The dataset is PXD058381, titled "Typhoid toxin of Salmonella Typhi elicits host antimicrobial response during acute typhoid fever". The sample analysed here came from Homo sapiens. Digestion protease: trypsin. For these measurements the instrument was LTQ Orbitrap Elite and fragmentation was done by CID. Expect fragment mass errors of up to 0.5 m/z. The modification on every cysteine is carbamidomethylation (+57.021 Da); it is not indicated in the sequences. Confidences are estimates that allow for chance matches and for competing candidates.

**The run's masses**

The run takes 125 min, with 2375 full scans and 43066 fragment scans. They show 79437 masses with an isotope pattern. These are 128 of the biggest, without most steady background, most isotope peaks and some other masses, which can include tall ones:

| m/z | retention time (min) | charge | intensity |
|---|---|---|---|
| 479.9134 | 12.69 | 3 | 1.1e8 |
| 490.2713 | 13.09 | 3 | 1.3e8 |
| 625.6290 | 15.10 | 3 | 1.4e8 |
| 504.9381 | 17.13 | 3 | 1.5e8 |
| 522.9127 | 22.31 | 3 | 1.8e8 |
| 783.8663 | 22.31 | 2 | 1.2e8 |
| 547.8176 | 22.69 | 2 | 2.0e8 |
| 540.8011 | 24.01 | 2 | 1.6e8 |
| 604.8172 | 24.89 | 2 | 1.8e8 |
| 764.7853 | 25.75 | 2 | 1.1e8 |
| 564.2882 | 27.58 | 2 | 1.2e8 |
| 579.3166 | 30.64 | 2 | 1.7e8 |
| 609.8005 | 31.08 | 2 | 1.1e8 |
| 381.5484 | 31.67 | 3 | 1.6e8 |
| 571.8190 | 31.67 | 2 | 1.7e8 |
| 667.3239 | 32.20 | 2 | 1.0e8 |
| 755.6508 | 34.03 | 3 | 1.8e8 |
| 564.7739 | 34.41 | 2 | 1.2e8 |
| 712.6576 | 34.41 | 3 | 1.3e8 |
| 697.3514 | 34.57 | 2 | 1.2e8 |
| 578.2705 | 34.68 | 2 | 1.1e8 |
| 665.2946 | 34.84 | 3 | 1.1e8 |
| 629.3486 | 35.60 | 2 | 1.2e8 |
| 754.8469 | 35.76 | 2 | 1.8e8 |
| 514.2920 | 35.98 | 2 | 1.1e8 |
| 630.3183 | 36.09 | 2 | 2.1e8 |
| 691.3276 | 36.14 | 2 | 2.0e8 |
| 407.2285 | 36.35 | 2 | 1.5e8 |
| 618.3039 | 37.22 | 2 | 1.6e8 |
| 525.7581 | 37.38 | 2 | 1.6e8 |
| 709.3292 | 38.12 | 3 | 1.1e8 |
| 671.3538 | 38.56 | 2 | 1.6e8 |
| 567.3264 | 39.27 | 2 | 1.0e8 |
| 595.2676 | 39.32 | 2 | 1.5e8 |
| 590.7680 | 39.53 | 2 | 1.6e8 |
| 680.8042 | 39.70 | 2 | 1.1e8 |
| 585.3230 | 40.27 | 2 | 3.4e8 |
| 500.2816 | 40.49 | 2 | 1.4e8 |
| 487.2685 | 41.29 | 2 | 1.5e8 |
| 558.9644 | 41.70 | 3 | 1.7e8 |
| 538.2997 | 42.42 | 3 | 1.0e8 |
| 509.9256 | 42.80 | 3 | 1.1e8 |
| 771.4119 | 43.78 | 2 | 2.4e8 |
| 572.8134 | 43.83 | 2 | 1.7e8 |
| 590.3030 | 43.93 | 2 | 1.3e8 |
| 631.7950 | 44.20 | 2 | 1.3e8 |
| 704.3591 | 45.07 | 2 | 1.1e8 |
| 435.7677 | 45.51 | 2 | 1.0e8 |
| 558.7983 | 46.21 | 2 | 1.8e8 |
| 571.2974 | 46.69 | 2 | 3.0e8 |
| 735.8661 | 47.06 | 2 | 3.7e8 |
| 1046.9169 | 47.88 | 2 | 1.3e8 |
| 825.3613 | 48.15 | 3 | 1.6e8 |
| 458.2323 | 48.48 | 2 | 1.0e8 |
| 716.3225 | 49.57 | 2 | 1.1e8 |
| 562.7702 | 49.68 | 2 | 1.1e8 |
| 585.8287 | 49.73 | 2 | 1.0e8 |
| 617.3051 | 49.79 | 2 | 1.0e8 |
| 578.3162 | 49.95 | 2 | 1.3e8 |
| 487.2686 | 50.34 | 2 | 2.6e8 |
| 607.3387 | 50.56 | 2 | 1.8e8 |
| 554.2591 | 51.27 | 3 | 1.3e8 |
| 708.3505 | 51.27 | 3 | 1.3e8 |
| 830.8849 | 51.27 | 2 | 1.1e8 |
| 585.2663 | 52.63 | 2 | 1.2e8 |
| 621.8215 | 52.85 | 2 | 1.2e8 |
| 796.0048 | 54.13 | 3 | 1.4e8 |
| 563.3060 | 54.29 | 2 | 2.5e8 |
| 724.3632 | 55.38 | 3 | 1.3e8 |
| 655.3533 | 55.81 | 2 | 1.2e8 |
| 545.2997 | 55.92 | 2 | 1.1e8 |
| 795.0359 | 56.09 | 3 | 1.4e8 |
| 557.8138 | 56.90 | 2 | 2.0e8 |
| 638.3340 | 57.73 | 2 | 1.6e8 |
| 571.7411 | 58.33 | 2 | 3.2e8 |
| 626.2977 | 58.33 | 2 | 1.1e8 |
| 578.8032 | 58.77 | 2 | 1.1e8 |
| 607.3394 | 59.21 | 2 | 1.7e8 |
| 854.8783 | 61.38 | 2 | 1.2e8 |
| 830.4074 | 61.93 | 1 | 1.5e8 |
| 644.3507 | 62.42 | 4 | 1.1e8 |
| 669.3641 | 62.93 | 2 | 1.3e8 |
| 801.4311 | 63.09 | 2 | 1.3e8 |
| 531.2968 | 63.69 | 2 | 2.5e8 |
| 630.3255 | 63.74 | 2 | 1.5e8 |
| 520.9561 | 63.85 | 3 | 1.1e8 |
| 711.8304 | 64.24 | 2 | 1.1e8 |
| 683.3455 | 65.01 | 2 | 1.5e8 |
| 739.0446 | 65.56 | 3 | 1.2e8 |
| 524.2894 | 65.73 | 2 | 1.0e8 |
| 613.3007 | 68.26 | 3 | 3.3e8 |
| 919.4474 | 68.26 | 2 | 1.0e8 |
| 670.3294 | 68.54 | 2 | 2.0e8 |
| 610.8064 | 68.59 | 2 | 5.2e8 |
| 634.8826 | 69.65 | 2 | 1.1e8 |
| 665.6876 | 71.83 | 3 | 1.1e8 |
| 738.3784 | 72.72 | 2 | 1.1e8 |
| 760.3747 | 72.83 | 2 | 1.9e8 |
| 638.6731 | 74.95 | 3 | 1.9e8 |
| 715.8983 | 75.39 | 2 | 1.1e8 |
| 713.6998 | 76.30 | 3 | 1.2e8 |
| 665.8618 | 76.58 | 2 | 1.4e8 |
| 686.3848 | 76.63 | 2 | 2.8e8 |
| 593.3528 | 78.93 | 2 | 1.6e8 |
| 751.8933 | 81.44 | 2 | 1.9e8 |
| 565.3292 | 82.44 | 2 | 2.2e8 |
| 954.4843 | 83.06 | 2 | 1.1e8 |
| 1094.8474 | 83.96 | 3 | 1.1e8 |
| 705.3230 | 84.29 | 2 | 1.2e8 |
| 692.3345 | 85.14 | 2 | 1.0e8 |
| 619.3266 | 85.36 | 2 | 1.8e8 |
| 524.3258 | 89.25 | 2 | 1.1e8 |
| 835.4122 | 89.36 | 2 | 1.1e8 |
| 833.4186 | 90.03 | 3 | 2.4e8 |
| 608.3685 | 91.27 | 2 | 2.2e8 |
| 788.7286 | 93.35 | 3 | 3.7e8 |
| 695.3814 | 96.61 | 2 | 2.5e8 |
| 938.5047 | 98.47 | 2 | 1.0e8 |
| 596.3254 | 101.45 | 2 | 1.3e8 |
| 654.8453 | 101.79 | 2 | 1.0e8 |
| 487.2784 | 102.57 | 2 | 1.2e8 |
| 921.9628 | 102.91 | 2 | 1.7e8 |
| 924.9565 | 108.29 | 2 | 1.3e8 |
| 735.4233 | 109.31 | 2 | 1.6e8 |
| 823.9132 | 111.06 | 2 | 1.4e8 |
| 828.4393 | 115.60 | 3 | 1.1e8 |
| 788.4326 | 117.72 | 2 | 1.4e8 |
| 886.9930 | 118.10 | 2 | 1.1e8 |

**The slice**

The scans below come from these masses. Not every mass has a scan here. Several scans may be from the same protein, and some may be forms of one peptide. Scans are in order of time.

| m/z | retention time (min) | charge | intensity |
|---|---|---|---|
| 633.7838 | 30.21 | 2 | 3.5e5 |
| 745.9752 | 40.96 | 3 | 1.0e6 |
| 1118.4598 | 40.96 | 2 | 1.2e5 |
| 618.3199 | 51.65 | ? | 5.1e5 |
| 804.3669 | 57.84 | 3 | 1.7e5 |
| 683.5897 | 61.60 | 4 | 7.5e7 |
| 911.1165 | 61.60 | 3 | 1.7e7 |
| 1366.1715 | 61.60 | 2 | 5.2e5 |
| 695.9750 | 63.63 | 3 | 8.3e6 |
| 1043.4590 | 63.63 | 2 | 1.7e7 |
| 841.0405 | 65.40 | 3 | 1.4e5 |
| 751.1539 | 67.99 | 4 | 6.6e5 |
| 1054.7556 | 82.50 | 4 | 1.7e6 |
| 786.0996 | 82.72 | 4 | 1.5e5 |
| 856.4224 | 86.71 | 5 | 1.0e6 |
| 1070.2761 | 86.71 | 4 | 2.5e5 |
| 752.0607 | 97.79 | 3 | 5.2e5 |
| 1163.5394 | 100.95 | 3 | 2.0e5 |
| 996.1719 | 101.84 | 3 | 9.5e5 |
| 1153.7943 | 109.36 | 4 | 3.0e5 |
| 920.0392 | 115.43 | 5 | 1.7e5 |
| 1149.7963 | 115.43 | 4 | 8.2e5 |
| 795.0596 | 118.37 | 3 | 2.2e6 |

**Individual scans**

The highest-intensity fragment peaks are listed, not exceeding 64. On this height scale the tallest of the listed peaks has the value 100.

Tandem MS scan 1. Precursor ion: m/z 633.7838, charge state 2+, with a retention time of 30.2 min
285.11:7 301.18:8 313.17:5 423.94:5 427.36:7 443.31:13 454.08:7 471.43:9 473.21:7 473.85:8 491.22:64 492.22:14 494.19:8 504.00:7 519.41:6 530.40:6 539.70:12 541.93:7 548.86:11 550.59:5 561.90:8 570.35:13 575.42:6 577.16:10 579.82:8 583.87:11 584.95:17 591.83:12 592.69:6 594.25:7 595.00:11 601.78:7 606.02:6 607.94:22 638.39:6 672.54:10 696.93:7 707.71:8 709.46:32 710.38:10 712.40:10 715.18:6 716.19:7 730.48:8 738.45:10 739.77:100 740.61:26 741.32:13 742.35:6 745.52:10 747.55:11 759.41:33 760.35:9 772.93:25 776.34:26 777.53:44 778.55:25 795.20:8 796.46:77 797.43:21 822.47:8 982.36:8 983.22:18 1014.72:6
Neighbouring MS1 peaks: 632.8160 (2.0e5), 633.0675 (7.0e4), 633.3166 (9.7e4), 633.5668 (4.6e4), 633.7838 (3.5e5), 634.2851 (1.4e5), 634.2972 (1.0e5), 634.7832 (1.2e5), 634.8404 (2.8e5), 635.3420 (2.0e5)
Ion assignments: y4 = 491.22 | y5 = 638.39 | y6 = 709.46 | y7 = 796.46 | y8 = 982.36 | y9++ = 548.86 | b3 = 285.11 | b4 = 471.43 | b7 = 776.34 | y4-H2O = 473.21 | b7-NH3 = 759.41 | a4 = 443.31 | a5 = 530.40 | y4 isotope = 492.22 | y6 isotope = 710.38 | b7-NH3 isotope = 760.35 | y7 isotope = 797.43
Leading candidate: LGNWSAM[Oxidation]PSCK
Confidence: confident
From: Beta-2-glycoprotein 1 (APOH, P02749)

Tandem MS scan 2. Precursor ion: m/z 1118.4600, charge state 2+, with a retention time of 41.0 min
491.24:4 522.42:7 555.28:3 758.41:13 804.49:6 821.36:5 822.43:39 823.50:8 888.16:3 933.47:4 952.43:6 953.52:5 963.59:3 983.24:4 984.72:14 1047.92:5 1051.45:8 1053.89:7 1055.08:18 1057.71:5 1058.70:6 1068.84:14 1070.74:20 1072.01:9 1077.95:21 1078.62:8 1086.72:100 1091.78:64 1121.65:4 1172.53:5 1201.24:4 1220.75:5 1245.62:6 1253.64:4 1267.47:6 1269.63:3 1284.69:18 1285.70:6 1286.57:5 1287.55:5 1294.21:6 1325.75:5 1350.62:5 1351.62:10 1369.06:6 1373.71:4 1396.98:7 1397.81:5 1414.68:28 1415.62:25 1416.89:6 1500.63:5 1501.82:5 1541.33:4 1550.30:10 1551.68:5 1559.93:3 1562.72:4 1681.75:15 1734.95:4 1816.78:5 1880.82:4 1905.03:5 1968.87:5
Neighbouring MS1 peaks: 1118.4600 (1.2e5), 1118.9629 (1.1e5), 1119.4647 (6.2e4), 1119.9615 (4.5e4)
Ion assignments: y4 = 555.28 | y7 = 822.43 | y10 = 1121.65 | y11 = 1284.69 | y12 = 1415.62 | y13 = 1562.72 | y16 = 1880.82 | y17++ = 984.72 | b7 = 821.36 | b8 = 952.43 | b10 = 1172.53 | b11 = 1286.57 | b12 = 1414.68 | b15 = 1681.75 | y8-NH3 = 933.47 | b11-NH3 = 1269.63 | b14-NH3 = 1551.68 | y7 isotope = 823.50 | y11 isotope = 1285.70 | b11 isotope = 1287.55
Leading candidate: MHSM[Oxidation]NGFMYGNQPGLTM[Oxidation]CK
Confidence: probable
Runners-up: M[Oxidation]HSMNGFMYGNQPGLTM[Oxidation]CK [unlikely]
From: Ceruloplasmin (CP, P00450)

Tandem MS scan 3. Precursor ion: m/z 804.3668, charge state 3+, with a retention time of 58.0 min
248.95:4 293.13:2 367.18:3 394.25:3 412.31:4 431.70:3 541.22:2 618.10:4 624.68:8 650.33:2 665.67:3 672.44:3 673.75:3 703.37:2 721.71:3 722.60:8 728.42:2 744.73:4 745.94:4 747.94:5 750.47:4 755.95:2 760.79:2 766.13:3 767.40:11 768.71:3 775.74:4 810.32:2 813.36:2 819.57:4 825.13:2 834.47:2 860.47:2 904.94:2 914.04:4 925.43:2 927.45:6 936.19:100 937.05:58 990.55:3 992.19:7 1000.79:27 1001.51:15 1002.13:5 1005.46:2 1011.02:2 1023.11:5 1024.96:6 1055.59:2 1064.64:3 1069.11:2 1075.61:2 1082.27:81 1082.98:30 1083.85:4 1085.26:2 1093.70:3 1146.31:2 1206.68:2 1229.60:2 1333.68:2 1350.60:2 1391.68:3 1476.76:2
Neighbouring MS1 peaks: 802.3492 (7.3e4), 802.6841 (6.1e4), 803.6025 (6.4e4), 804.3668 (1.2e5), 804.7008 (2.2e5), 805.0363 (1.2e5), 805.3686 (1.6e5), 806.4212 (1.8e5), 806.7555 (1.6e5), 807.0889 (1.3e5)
Ion assignments: y7 = 834.47 | y16++ = 936.19 | y17++ = 1000.79 | y18++ = 1082.27 | b2 = 248.95 | b3 = 412.31 | b4 = 541.22 | b3-H2O = 394.25
Leading candidate: TFYEPGEEITYSCKPGYVS[Formyl]R
Confidence: unlikely
Runners-up: TFYEPGEEITYS[Formyl]CKPGYVSR [unlikely]
From: Beta-2-glycoprotein 1 (APOH, P02749), if the peptide is right

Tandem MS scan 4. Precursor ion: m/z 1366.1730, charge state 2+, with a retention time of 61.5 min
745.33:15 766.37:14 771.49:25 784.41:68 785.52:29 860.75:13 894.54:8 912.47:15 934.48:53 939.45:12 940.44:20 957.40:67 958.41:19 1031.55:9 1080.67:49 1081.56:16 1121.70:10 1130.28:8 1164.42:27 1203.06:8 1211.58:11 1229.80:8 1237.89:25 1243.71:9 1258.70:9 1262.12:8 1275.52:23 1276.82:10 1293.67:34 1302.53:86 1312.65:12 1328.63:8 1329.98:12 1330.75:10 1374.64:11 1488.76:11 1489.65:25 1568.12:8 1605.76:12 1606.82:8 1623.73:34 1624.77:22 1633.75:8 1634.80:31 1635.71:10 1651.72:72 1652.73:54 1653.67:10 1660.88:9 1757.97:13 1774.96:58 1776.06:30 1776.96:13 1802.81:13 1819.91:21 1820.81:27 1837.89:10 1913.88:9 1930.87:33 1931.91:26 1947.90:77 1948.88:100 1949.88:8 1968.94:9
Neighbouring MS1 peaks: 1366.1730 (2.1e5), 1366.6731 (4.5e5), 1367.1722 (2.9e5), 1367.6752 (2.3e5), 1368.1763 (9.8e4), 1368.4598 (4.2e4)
Ion assignments: y6 = 784.41 | y7 = 912.47 | y9 = 1080.67 | y10 = 1243.71 | y14 = 1660.88 | y15 = 1774.96 | y21++ = 1237.89 | b6 = 745.33 | b8 = 957.40 | b11 = 1275.52 | b12 = 1374.64 | b13 = 1488.76 | b14 = 1651.72 | b16 = 1819.91 | b17 = 1947.90 | b20++ = 1130.28 | b21++ = 1211.58 | y6-H2O = 766.37 | y7-H2O = 894.54 | y17-H2O = 1968.94 | b8-H2O = 939.45 | b8-NH3 = 940.44 | b14-H2O = 1633.75 | b16-NH3 = 1802.81 | b17-NH3 = 1930.87 | y6 isotope = 785.52 | b8 isotope = 958.41 | y9 isotope = 1081.56 | b14 isotope = 1652.73 | y15 isotope = 1776.06 | b16 isotope = 1820.81 | b17-NH3 isotope = 1931.91 | b17 isotope = 1948.88
Leading candidate: CPFPSRPDNGFVNYPAKPTLYYK
Confidence: confident
From: Beta-2-glycoprotein 1 (APOH, P02749)

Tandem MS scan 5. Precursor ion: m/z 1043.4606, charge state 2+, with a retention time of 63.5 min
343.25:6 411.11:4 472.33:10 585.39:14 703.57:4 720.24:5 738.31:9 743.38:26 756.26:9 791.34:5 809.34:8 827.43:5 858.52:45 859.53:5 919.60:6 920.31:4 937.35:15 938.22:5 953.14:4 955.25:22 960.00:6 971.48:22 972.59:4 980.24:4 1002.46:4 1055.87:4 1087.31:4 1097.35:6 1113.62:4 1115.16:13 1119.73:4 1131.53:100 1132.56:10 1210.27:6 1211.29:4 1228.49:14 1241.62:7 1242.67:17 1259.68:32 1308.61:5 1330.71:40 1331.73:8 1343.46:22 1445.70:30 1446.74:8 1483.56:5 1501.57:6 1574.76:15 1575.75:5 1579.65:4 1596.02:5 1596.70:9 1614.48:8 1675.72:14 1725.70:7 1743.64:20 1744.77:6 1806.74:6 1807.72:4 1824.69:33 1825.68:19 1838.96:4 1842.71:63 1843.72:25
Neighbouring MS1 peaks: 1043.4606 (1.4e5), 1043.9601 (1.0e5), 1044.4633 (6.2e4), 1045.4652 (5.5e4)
Ion assignments: y3 = 343.25 | y4 = 472.33 | y5 = 585.39 | y7 = 743.38 | y8 = 858.52 | y9 = 971.48 | y10 = 1131.53 | y11 = 1259.68 | y12 = 1330.71 | y13 = 1445.70 | y14 = 1574.76 | y15 = 1675.72 | y16 = 1838.96 | b3 = 411.11 | b6 = 756.26 | b7 = 827.43 | b8 = 955.25 | b9 = 1115.16 | b10 = 1228.49 | b11 = 1343.46 | b13 = 1501.57 | b14 = 1614.48 | b15 = 1743.64 | b16 = 1842.71 | y10-H2O = 1113.62 | y11-H2O = 1241.62 | y11-NH3 = 1242.67 | b6-H2O = 738.31 | b7-H2O = 809.34 | b8-H2O = 937.35 | b9-H2O = 1097.35 | b10-H2O = 1210.27 | b13-H2O = 1483.56 | b14-H2O = 1596.70 | b15-H2O = 1725.70 | b16-H2O = 1824.69 | a9 = 1087.31 | y8 isotope = 859.53 | y9 isotope = 972.59 | y10 isotope = 1132.56 | y12 isotope = 1331.73 | y13 isotope = 1446.74 | y14 isotope = 1575.75 | b15 isotope = 1744.77 | b16 isotope = 1843.72
Leading candidate: CSYTEDAQCIDGTIEVPK
Confidence: probable
From: Beta-2-glycoprotein 1 (APOH, P02749)

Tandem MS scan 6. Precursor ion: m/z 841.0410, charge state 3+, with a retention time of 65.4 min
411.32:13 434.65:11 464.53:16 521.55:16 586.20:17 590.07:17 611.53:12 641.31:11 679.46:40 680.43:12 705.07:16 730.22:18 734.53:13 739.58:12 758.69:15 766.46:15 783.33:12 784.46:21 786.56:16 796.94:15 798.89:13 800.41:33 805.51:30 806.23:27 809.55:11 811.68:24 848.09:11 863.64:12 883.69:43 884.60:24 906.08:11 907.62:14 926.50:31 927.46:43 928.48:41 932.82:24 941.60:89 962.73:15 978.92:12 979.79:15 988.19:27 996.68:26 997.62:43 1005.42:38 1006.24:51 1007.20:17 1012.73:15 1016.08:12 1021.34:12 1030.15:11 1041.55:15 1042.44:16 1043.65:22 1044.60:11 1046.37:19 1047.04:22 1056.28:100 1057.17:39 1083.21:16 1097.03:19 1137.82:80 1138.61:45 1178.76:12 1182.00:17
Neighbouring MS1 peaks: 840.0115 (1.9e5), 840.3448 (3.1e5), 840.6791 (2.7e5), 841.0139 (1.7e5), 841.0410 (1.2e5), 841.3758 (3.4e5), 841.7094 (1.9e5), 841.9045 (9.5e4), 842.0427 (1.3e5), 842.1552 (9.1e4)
Relative to scan 5, the neutral mass is about 435.19 Da heavier. Shared peaks include scan 5's b3. Moved by the same mass: scan 5's y4 to 907.62 (y7 here), y7 to 1178.76 (y10 here).
Ion assignments: y5 = 679.46 | y7 = 907.62 | y10 = 1178.76 | y10++ = 590.07 | y14++ = 848.09 | y15++ = 883.69 | y17++ = 1005.42 | y18++ = 1056.28 | y19++ = 1137.82 | b3 = 411.32 | b5 = 641.31 | y5 isotope = 680.43
Leading candidate: CSYTEDAQCIDGTIEVPKCFK
Confidence: probable
From: Beta-2-glycoprotein 1 (APOH, P02749)

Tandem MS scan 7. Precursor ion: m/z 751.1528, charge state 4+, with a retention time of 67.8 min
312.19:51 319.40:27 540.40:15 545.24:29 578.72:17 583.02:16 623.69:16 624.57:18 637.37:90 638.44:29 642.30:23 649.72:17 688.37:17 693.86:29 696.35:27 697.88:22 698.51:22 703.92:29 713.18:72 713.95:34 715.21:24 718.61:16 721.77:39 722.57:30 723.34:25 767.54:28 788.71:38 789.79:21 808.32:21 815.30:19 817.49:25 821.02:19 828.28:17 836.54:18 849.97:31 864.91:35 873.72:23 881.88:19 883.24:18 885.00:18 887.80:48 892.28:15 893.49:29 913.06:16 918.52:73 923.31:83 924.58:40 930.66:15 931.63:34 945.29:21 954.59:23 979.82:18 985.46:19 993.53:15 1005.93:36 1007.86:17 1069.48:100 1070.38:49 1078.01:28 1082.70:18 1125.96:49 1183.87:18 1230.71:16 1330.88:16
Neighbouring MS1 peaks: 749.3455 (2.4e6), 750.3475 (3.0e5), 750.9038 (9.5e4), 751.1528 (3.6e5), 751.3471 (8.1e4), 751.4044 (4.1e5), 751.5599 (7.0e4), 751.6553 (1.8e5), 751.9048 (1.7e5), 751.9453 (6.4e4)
Ion assignments: y2 = 312.19 | y4 = 540.40 | y5 = 637.37 | y5++ = 319.40 | y8 = 993.53 | y14++ = 892.28 | y21+++ = 849.97 | y22++ = 1330.88 | y22+++ = 887.80 | y23+++ = 930.66 | b10 = 1082.70 | b12++ = 688.37 | b14++ = 817.49 | b16++ = 923.31 | b18++ = 1069.48 | b19++ = 1125.96 | y5 isotope = 638.44
Leading candidate: VLQ[Deamidated]IEKEGAIHREELVYELNPLDHR
Confidence: possible
Runners-up: VLQIEKEGAIHREELVYELNPLDHR as its M+1 isotope [unlikely]
From: Complement C4-B (C4B, P0C0L5) (or a close relative)

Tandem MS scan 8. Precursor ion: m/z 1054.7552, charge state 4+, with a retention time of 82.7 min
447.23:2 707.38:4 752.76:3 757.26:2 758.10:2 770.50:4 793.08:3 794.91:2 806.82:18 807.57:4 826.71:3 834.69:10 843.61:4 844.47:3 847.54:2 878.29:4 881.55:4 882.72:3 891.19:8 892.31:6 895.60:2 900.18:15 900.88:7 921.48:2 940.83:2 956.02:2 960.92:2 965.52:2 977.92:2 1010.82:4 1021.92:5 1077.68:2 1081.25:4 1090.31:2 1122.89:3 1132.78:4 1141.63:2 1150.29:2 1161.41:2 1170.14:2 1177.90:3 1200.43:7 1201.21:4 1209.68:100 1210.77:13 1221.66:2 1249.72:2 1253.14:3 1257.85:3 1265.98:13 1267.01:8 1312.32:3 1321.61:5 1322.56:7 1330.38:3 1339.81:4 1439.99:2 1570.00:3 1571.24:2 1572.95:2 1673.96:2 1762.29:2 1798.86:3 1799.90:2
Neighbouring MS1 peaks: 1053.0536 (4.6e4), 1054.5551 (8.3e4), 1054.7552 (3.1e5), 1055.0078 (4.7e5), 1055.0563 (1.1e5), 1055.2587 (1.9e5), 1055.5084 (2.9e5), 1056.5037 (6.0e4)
Ion assignments: y7 = 921.48 | y20++ = 1132.78 | y22++ = 1209.68 | y22+++ = 806.82 | y23++ = 1265.98 | y24++ = 1330.38 | b17 = 1798.86 | b17++ = 900.18 | b16-H2O++ = 834.69 | b17 isotope = 1799.90
Leading candidate: TPFVTHPGYDTGNGIQLPGTSGQQ[Deamidated]PSVGQQMIFEEHGFR
Confidence: unlikely
Runners-up: TPFVTHPGYDTGNGIQLPGTSGQ[Deamidated]QPSVGQQMIFEEHGFR [unlikely]; TPFVTHPGYDTGNGIQLPGTSGQQPSVGQQMIFEEHGFR as its M+1 isotope [unlikely]; TPFVTHPGYDTGNGIQLPGTSGQQPSVGQQ[Deamidated]MIFEEHGFR [unlikely]
From: Fibronectin (FN1, P02751), if the peptide is right

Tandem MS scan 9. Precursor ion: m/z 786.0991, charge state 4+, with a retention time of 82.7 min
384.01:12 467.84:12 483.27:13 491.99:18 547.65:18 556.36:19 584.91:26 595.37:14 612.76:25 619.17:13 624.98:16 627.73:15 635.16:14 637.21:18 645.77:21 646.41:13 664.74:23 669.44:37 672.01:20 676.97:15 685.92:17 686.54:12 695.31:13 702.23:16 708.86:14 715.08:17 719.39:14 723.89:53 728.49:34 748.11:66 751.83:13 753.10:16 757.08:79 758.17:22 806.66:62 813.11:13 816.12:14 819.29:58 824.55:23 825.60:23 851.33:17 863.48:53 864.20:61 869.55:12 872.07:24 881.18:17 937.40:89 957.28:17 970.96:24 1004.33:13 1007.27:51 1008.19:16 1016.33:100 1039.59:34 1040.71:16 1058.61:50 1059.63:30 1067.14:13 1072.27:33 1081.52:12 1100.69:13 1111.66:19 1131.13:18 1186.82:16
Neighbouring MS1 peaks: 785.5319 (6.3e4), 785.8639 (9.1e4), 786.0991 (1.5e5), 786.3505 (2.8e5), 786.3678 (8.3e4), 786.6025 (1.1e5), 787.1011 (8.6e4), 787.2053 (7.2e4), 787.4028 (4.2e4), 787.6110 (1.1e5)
Ion assignments: y13++ = 757.08 | y14++ = 806.66 | y15++ = 863.48 | y16++ = 937.40 | y20++ = 1131.13 | b4 = 483.27 | b5 = 669.44 | b8++ = 491.99 | b9 = 1111.66 | b10++ = 584.91 | b12++ = 708.86 | b18++ = 1067.14 | y18++ or b17++ = 1016.33
Leading candidate: TLHMWPDTEGTFNVECLTTDHYTGGMK
Confidence: confident
From: Ceruloplasmin (CP, P00450)

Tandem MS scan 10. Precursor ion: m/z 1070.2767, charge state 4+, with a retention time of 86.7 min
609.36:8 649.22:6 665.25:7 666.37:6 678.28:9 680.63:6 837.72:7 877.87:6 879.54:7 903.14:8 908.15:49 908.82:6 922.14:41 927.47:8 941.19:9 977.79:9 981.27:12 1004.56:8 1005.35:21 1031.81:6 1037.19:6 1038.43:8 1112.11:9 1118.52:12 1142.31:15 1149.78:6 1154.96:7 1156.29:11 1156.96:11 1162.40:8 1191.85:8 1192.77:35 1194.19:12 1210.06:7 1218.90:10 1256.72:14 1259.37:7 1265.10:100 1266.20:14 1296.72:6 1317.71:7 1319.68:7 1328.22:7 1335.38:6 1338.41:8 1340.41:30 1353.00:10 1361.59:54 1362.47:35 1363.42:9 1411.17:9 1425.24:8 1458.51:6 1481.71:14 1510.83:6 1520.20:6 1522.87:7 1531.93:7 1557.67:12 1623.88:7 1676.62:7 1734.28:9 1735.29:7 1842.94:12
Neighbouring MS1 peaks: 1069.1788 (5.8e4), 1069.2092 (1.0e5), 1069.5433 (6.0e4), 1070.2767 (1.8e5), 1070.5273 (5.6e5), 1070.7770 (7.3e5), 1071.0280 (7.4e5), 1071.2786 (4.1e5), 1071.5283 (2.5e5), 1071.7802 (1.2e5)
Ion assignments: y6 = 678.28 | y11 = 1317.71 | y16 = 1842.94 | y16++ = 922.14 | y23++ = 1361.59 | y23+++ = 908.15 | y24++ = 1411.17 | y24+++ = 941.19 | y26++ = 1510.83 | y29++ = 1676.62 | y31+++ = 1194.19 | y33+++ = 1265.10 | b8 = 927.47 | b13 = 1458.51 | b14 = 1557.67 | b21++ = 1218.90 | b26++ = 1481.71 | b27++ = 1531.93 | y29-H2O+++ = 1112.11 | b27-H2O++ = 1522.87
Leading candidate: TCPKPDDLPFSTVVPLKTFYEPGEEITYSCKPGYVSR
Confidence: probable
From: Beta-2-glycoprotein 1 (APOH, P02749)

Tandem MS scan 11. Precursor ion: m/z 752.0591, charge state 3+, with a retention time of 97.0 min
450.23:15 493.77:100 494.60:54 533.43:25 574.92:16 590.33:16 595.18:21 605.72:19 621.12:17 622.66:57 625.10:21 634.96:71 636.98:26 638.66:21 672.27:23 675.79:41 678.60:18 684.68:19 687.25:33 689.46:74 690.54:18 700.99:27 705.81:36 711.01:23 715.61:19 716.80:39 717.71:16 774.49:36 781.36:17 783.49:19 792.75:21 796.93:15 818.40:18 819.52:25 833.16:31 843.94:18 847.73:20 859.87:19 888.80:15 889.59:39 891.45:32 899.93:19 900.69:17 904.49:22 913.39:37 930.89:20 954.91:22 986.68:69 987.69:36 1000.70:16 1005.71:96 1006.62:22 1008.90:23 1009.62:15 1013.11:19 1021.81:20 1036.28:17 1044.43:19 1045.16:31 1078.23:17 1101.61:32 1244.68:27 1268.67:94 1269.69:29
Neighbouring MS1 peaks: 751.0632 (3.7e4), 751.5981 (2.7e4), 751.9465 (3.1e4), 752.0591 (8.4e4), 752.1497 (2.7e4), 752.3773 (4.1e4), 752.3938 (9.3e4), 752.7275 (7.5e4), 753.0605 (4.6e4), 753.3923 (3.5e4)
Ion assignments: none made
Leading candidate: none found

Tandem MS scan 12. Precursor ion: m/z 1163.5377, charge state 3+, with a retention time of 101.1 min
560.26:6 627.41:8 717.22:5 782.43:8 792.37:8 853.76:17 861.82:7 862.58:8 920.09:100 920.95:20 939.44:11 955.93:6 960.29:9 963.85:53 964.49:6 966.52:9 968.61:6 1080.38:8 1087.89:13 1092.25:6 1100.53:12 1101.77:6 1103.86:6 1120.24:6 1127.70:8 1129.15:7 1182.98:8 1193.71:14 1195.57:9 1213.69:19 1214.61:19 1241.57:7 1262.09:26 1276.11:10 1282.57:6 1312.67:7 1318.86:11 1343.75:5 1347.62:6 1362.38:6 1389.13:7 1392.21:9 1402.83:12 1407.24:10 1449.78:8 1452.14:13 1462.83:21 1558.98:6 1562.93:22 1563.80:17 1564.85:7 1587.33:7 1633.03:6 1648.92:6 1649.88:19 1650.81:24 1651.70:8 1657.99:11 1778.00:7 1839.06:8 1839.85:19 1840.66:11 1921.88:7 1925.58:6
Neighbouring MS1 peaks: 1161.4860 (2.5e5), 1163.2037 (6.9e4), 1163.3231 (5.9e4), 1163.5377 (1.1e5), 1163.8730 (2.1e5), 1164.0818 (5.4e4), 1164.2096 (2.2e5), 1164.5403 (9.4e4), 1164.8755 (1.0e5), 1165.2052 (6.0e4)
Ion assignments: y6 = 792.37 | y7 = 939.44 | y9 = 1213.69 | y10 = 1312.67 | y15 = 1839.85 | y15++ = 920.09 | y16++ = 963.85 | y20++ = 1262.09 | y21++ = 1318.86 | y23++ = 1402.83 | b6 = 782.43 | b7 = 853.76 | b8 = 966.52 | b11 = 1449.78 | b12 = 1562.93 | b13 = 1649.88 | b16++ = 960.29 | b24++ = 1462.83 | b27++ = 1657.99 | b27-H2O++ = 1648.92 | b20++ or y9-H2O = 1195.57 | b12 isotope = 1563.80 | b13 isotope = 1650.81 | y15 isotope = 1840.66
Leading candidate: NIWRDPALCCYLSPGDEQ[Deamidated]VNCFNINYLR
Confidence: possible
Runners-up: NIWRDPALCCYLSPGDEQVN[Deamidated]CFNINYLR [unlikely]; NIWRDPALCCYLSPGDEQVNCFNINYLR as its M+1 isotope [unlikely]
From: Extracellular matrix protein 1 (ECM1, Q16610)

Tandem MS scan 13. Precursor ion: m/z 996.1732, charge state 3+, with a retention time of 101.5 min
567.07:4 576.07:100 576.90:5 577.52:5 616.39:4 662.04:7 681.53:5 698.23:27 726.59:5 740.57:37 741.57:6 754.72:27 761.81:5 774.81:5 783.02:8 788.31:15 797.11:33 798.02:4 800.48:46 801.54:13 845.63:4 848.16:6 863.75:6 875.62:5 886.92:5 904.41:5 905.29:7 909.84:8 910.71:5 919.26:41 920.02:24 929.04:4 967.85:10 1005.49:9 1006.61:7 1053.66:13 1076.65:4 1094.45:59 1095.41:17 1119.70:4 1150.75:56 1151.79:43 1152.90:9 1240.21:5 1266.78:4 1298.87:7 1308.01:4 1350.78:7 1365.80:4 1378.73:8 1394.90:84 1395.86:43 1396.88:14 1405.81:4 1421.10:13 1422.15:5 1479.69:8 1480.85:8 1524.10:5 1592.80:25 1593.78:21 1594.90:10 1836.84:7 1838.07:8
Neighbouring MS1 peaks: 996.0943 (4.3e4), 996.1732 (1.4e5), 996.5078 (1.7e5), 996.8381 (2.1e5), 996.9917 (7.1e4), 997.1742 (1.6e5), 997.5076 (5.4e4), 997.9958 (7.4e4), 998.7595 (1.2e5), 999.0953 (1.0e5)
Ion assignments: y7 = 800.48 | y10 = 1053.66 | y11 = 1150.75 | y11++ = 576.07 | y13 = 1394.90 | y13++ = 698.23 | y14++ = 754.72 | y16++ = 875.62 | b13 = 1350.78 | b14 = 1479.69 | b14++ = 740.57 | b15 = 1592.80 | b15++ = 797.11 | b16++ = 845.63 | b17 = 1836.84 | b18++ = 967.85 | b21++ = 1094.45 | b27++ = 1421.10 | b15-H2O++ or b15-NH3++ = 788.31 | b17++ or y26+++ = 919.26 | y7 isotope = 801.54 | y11 isotope = 1151.79 | y13 isotope = 1395.86 | b14 isotope = 1480.85 | b15 isotope = 1593.78
Leading candidate: ACPSHQPDISSGLELPFPPGVPTLDNIK
Confidence: probable
From: Extracellular matrix protein 1 (ECM1, Q16610)

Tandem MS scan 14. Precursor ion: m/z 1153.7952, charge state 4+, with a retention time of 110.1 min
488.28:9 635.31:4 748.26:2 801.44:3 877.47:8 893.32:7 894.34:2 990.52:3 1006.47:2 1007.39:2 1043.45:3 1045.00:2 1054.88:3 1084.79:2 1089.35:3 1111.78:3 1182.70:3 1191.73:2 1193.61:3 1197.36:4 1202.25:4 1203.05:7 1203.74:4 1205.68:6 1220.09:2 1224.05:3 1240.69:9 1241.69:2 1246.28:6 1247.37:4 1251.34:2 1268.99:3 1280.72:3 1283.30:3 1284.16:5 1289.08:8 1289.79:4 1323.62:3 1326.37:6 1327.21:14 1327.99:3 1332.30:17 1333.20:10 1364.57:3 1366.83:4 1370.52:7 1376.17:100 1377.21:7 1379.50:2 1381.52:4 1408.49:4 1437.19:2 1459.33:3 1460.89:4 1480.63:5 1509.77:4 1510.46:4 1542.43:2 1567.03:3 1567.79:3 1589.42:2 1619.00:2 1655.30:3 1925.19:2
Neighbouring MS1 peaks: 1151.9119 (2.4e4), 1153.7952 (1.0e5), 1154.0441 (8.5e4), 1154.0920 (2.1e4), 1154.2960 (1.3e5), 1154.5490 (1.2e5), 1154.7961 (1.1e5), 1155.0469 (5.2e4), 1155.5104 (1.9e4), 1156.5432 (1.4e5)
Ion assignments: y4 = 488.28 | y5 = 635.31 | y7 = 893.32 | y8 = 1006.47 | y12 = 1480.63 | y22++ = 1323.62 | b9 = 1043.45 | b22++ = 1202.25 | b28++ = 1567.03 | b33+++ = 1240.69 | b34++ = 1925.19 | y7 isotope = 894.34
Leading candidate: LEPGKEYLIMGLDGATYDLEGHPQYLLDSNSWIEEM[Oxidation]PSER
Confidence: probable
From: Complement C4-B (C4B, P0C0L5) (or a close relative)

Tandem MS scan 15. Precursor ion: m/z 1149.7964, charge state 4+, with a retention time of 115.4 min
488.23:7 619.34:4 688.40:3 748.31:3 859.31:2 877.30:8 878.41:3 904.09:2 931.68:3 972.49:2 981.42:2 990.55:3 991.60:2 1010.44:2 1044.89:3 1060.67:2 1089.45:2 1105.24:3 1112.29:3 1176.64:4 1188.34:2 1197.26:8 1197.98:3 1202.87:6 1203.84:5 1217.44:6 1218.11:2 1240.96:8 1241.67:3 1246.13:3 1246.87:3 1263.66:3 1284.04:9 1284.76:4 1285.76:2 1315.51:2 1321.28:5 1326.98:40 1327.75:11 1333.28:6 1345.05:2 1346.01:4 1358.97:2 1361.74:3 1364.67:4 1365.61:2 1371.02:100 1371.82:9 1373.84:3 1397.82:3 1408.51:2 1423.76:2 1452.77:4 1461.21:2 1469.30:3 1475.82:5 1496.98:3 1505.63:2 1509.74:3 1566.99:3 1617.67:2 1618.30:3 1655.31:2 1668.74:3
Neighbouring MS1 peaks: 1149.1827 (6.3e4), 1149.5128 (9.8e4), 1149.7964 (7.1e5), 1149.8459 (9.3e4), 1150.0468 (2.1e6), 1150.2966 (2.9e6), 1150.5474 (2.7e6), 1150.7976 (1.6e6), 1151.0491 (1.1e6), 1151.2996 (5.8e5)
Relative to scan 14, the neutral mass is about 16.00 Da lighter. The peaks in common include scan 14's b28++, b33+++ and y4. Moved by the same mass: scan 14's y5 to 619.34, y7 to 877.30, y8 to 990.55.
Ion assignments: y4 = 488.23 | y5 = 619.34 | y6 = 748.31 | y7 = 877.30 | y8 = 990.55 | y9 = 1176.64 | y10 = 1263.66 | b20++ = 1105.24 | b26++ = 1452.77 | b28++ = 1566.99 | b33+++ = 1240.96 | b34+++ = 1284.04 | b35+++ = 1326.98 | y7-H2O = 859.31 | y7 isotope = 878.41 | y8 isotope = 991.60
Leading candidate: LEPGKEYLIMGLDGATYDLEGHPQYLLDSNSWIEEMPSER
Confidence: probable
From: Complement C4-B (C4B, P0C0L5) (or a close relative)

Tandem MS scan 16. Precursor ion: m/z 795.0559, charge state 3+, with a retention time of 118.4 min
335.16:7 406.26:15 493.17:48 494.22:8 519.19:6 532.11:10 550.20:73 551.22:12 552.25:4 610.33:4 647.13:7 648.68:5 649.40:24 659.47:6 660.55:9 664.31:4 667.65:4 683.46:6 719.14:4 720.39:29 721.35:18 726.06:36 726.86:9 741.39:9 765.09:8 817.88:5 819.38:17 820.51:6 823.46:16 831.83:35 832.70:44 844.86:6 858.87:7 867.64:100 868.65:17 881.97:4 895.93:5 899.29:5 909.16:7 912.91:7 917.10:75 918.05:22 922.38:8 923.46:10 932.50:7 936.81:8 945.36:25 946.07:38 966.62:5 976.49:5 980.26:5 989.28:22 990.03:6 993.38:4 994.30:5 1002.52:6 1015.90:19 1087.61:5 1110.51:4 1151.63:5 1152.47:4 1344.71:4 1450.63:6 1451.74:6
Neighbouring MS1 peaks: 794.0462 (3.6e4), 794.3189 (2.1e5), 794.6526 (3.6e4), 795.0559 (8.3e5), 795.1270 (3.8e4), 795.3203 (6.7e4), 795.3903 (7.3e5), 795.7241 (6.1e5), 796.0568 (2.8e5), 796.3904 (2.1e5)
Ion assignments: y2 = 335.16 | y3 = 406.26 | y4 = 493.17 | y5 = 550.20 | y6 = 649.40 | y7 = 720.39 | y8 = 819.38 | y9 = 932.50 | b5 = 519.19 | b8 = 923.46 | b13 = 1451.74 | b13++ = 726.06 | b15++ = 832.70 | b16++ = 867.64 | b18++ = 946.07 | b9-H2O = 976.49 | b15-H2O++ = 823.46 | b20-H2O++ = 1015.90 | y4 isotope = 494.22 | y5 isotope = 551.22 | y8 isotope = 820.51
Leading candidate: ANFDAQ[Deamidated]QFAGTWLLVAVGSACR
Confidence: unlikely
Runners-up: ANFDAQQ[Deamidated]FAGTWLLVAVGSACR [unlikely]; AN[Deamidated]FDAQQFAGTWLLVAVGSACR [unlikely]; ANFDAQQFAGTWLLVAVGSACR as its M+1 isotope [unlikely]
From: Complement component C8 gamma chain (C8G, P07360)

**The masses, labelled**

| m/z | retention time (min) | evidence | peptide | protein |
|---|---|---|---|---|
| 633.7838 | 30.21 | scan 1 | LGNWSAM[Oxidation]PSCK | APOH |
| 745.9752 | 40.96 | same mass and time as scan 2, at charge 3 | MHSM[Oxidation]NGFMYGNQPGLTM[Oxidation]CK (site uncertain) | CP |
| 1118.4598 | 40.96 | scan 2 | MHSM[Oxidation]NGFMYGNQPGLTM[Oxidation]CK (site uncertain) | CP |
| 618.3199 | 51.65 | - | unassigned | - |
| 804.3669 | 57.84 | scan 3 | TFYEPGEEITYSCKPGYVS[Formyl]R (only a guess) | APOH, if the peptide is right |
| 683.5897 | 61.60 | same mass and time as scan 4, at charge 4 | CPFPSRPDNGFVNYPAKPTLYYK | APOH |
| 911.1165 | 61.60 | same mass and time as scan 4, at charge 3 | CPFPSRPDNGFVNYPAKPTLYYK | APOH |
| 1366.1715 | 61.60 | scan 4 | CPFPSRPDNGFVNYPAKPTLYYK | APOH |
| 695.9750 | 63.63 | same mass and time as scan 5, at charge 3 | CSYTEDAQCIDGTIEVPK | APOH |
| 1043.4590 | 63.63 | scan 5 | CSYTEDAQCIDGTIEVPK | APOH |
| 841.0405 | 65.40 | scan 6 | CSYTEDAQCIDGTIEVPKCFK | APOH |
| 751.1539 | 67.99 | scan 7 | VLQ[Deamidated]IEKEGAIHREELVYELNPLDHR (uncertain) | C4B (or a close relative) |
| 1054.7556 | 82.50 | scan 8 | TPFVTHPGYDTGNGIQLPGTSGQQ[Deamidated]PSVGQQMIFEEHGFR (only a guess) | FN1, if the peptide is right |
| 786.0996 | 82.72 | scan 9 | TLHMWPDTEGTFNVECLTTDHYTGGMK | CP |
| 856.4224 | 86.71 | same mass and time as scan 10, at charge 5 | TCPKPDDLPFSTVVPLKTFYEPGEEITYSCKPGYVSR | APOH |
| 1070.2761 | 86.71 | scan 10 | TCPKPDDLPFSTVVPLKTFYEPGEEITYSCKPGYVSR | APOH |
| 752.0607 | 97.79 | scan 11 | unassigned | - |
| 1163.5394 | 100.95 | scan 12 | NIWRDPALCCYLSPGDEQ[Deamidated]VNCFNINYLR (modification uncertain) | ECM1 |
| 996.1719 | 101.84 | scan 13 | ACPSHQPDISSGLELPFPPGVPTLDNIK | ECM1 |
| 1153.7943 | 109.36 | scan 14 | LEPGKEYLIMGLDGATYDLEGHPQYLLDSNSWIEEM[Oxidation]PSER | C4B (or a close relative) |
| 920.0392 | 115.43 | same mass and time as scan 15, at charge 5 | LEPGKEYLIMGLDGATYDLEGHPQYLLDSNSWIEEMPSER | C4B (or a close relative) |
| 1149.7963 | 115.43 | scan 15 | LEPGKEYLIMGLDGATYDLEGHPQYLLDSNSWIEEMPSER | C4B (or a close relative) |
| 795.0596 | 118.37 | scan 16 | ANFDAQ[Deamidated]QFAGTWLLVAVGSACR (modification uncertain) | C8G |

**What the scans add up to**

- Scans 1, 4, 5, 6 and 10: 5 peptides of Beta-2-glycoprotein 1 (APOH, P02749). These scans cover residues 22-58, 205-227, 251-261 and 307-327 of its 345 residues. Scan 3 may belong here too.
- Scans 2 and 9: 2 peptides of Ceruloplasmin (CP, P00450). These scans cover residues 620-638 and 684-710 of its 1065 residues.
- Scans 7, 14 and 15: 2 peptides of Complement C4-B (C4B, P0C0L5). These scans cover residues 930-954 and 1677-1716 of its 1744 residues. Each could also come from a close relative.
- Scans 12 and 13: 2 peptides of Extracellular matrix protein 1 (ECM1, Q16610). These scans cover residues 283-310 and 478-505 of its 540 residues.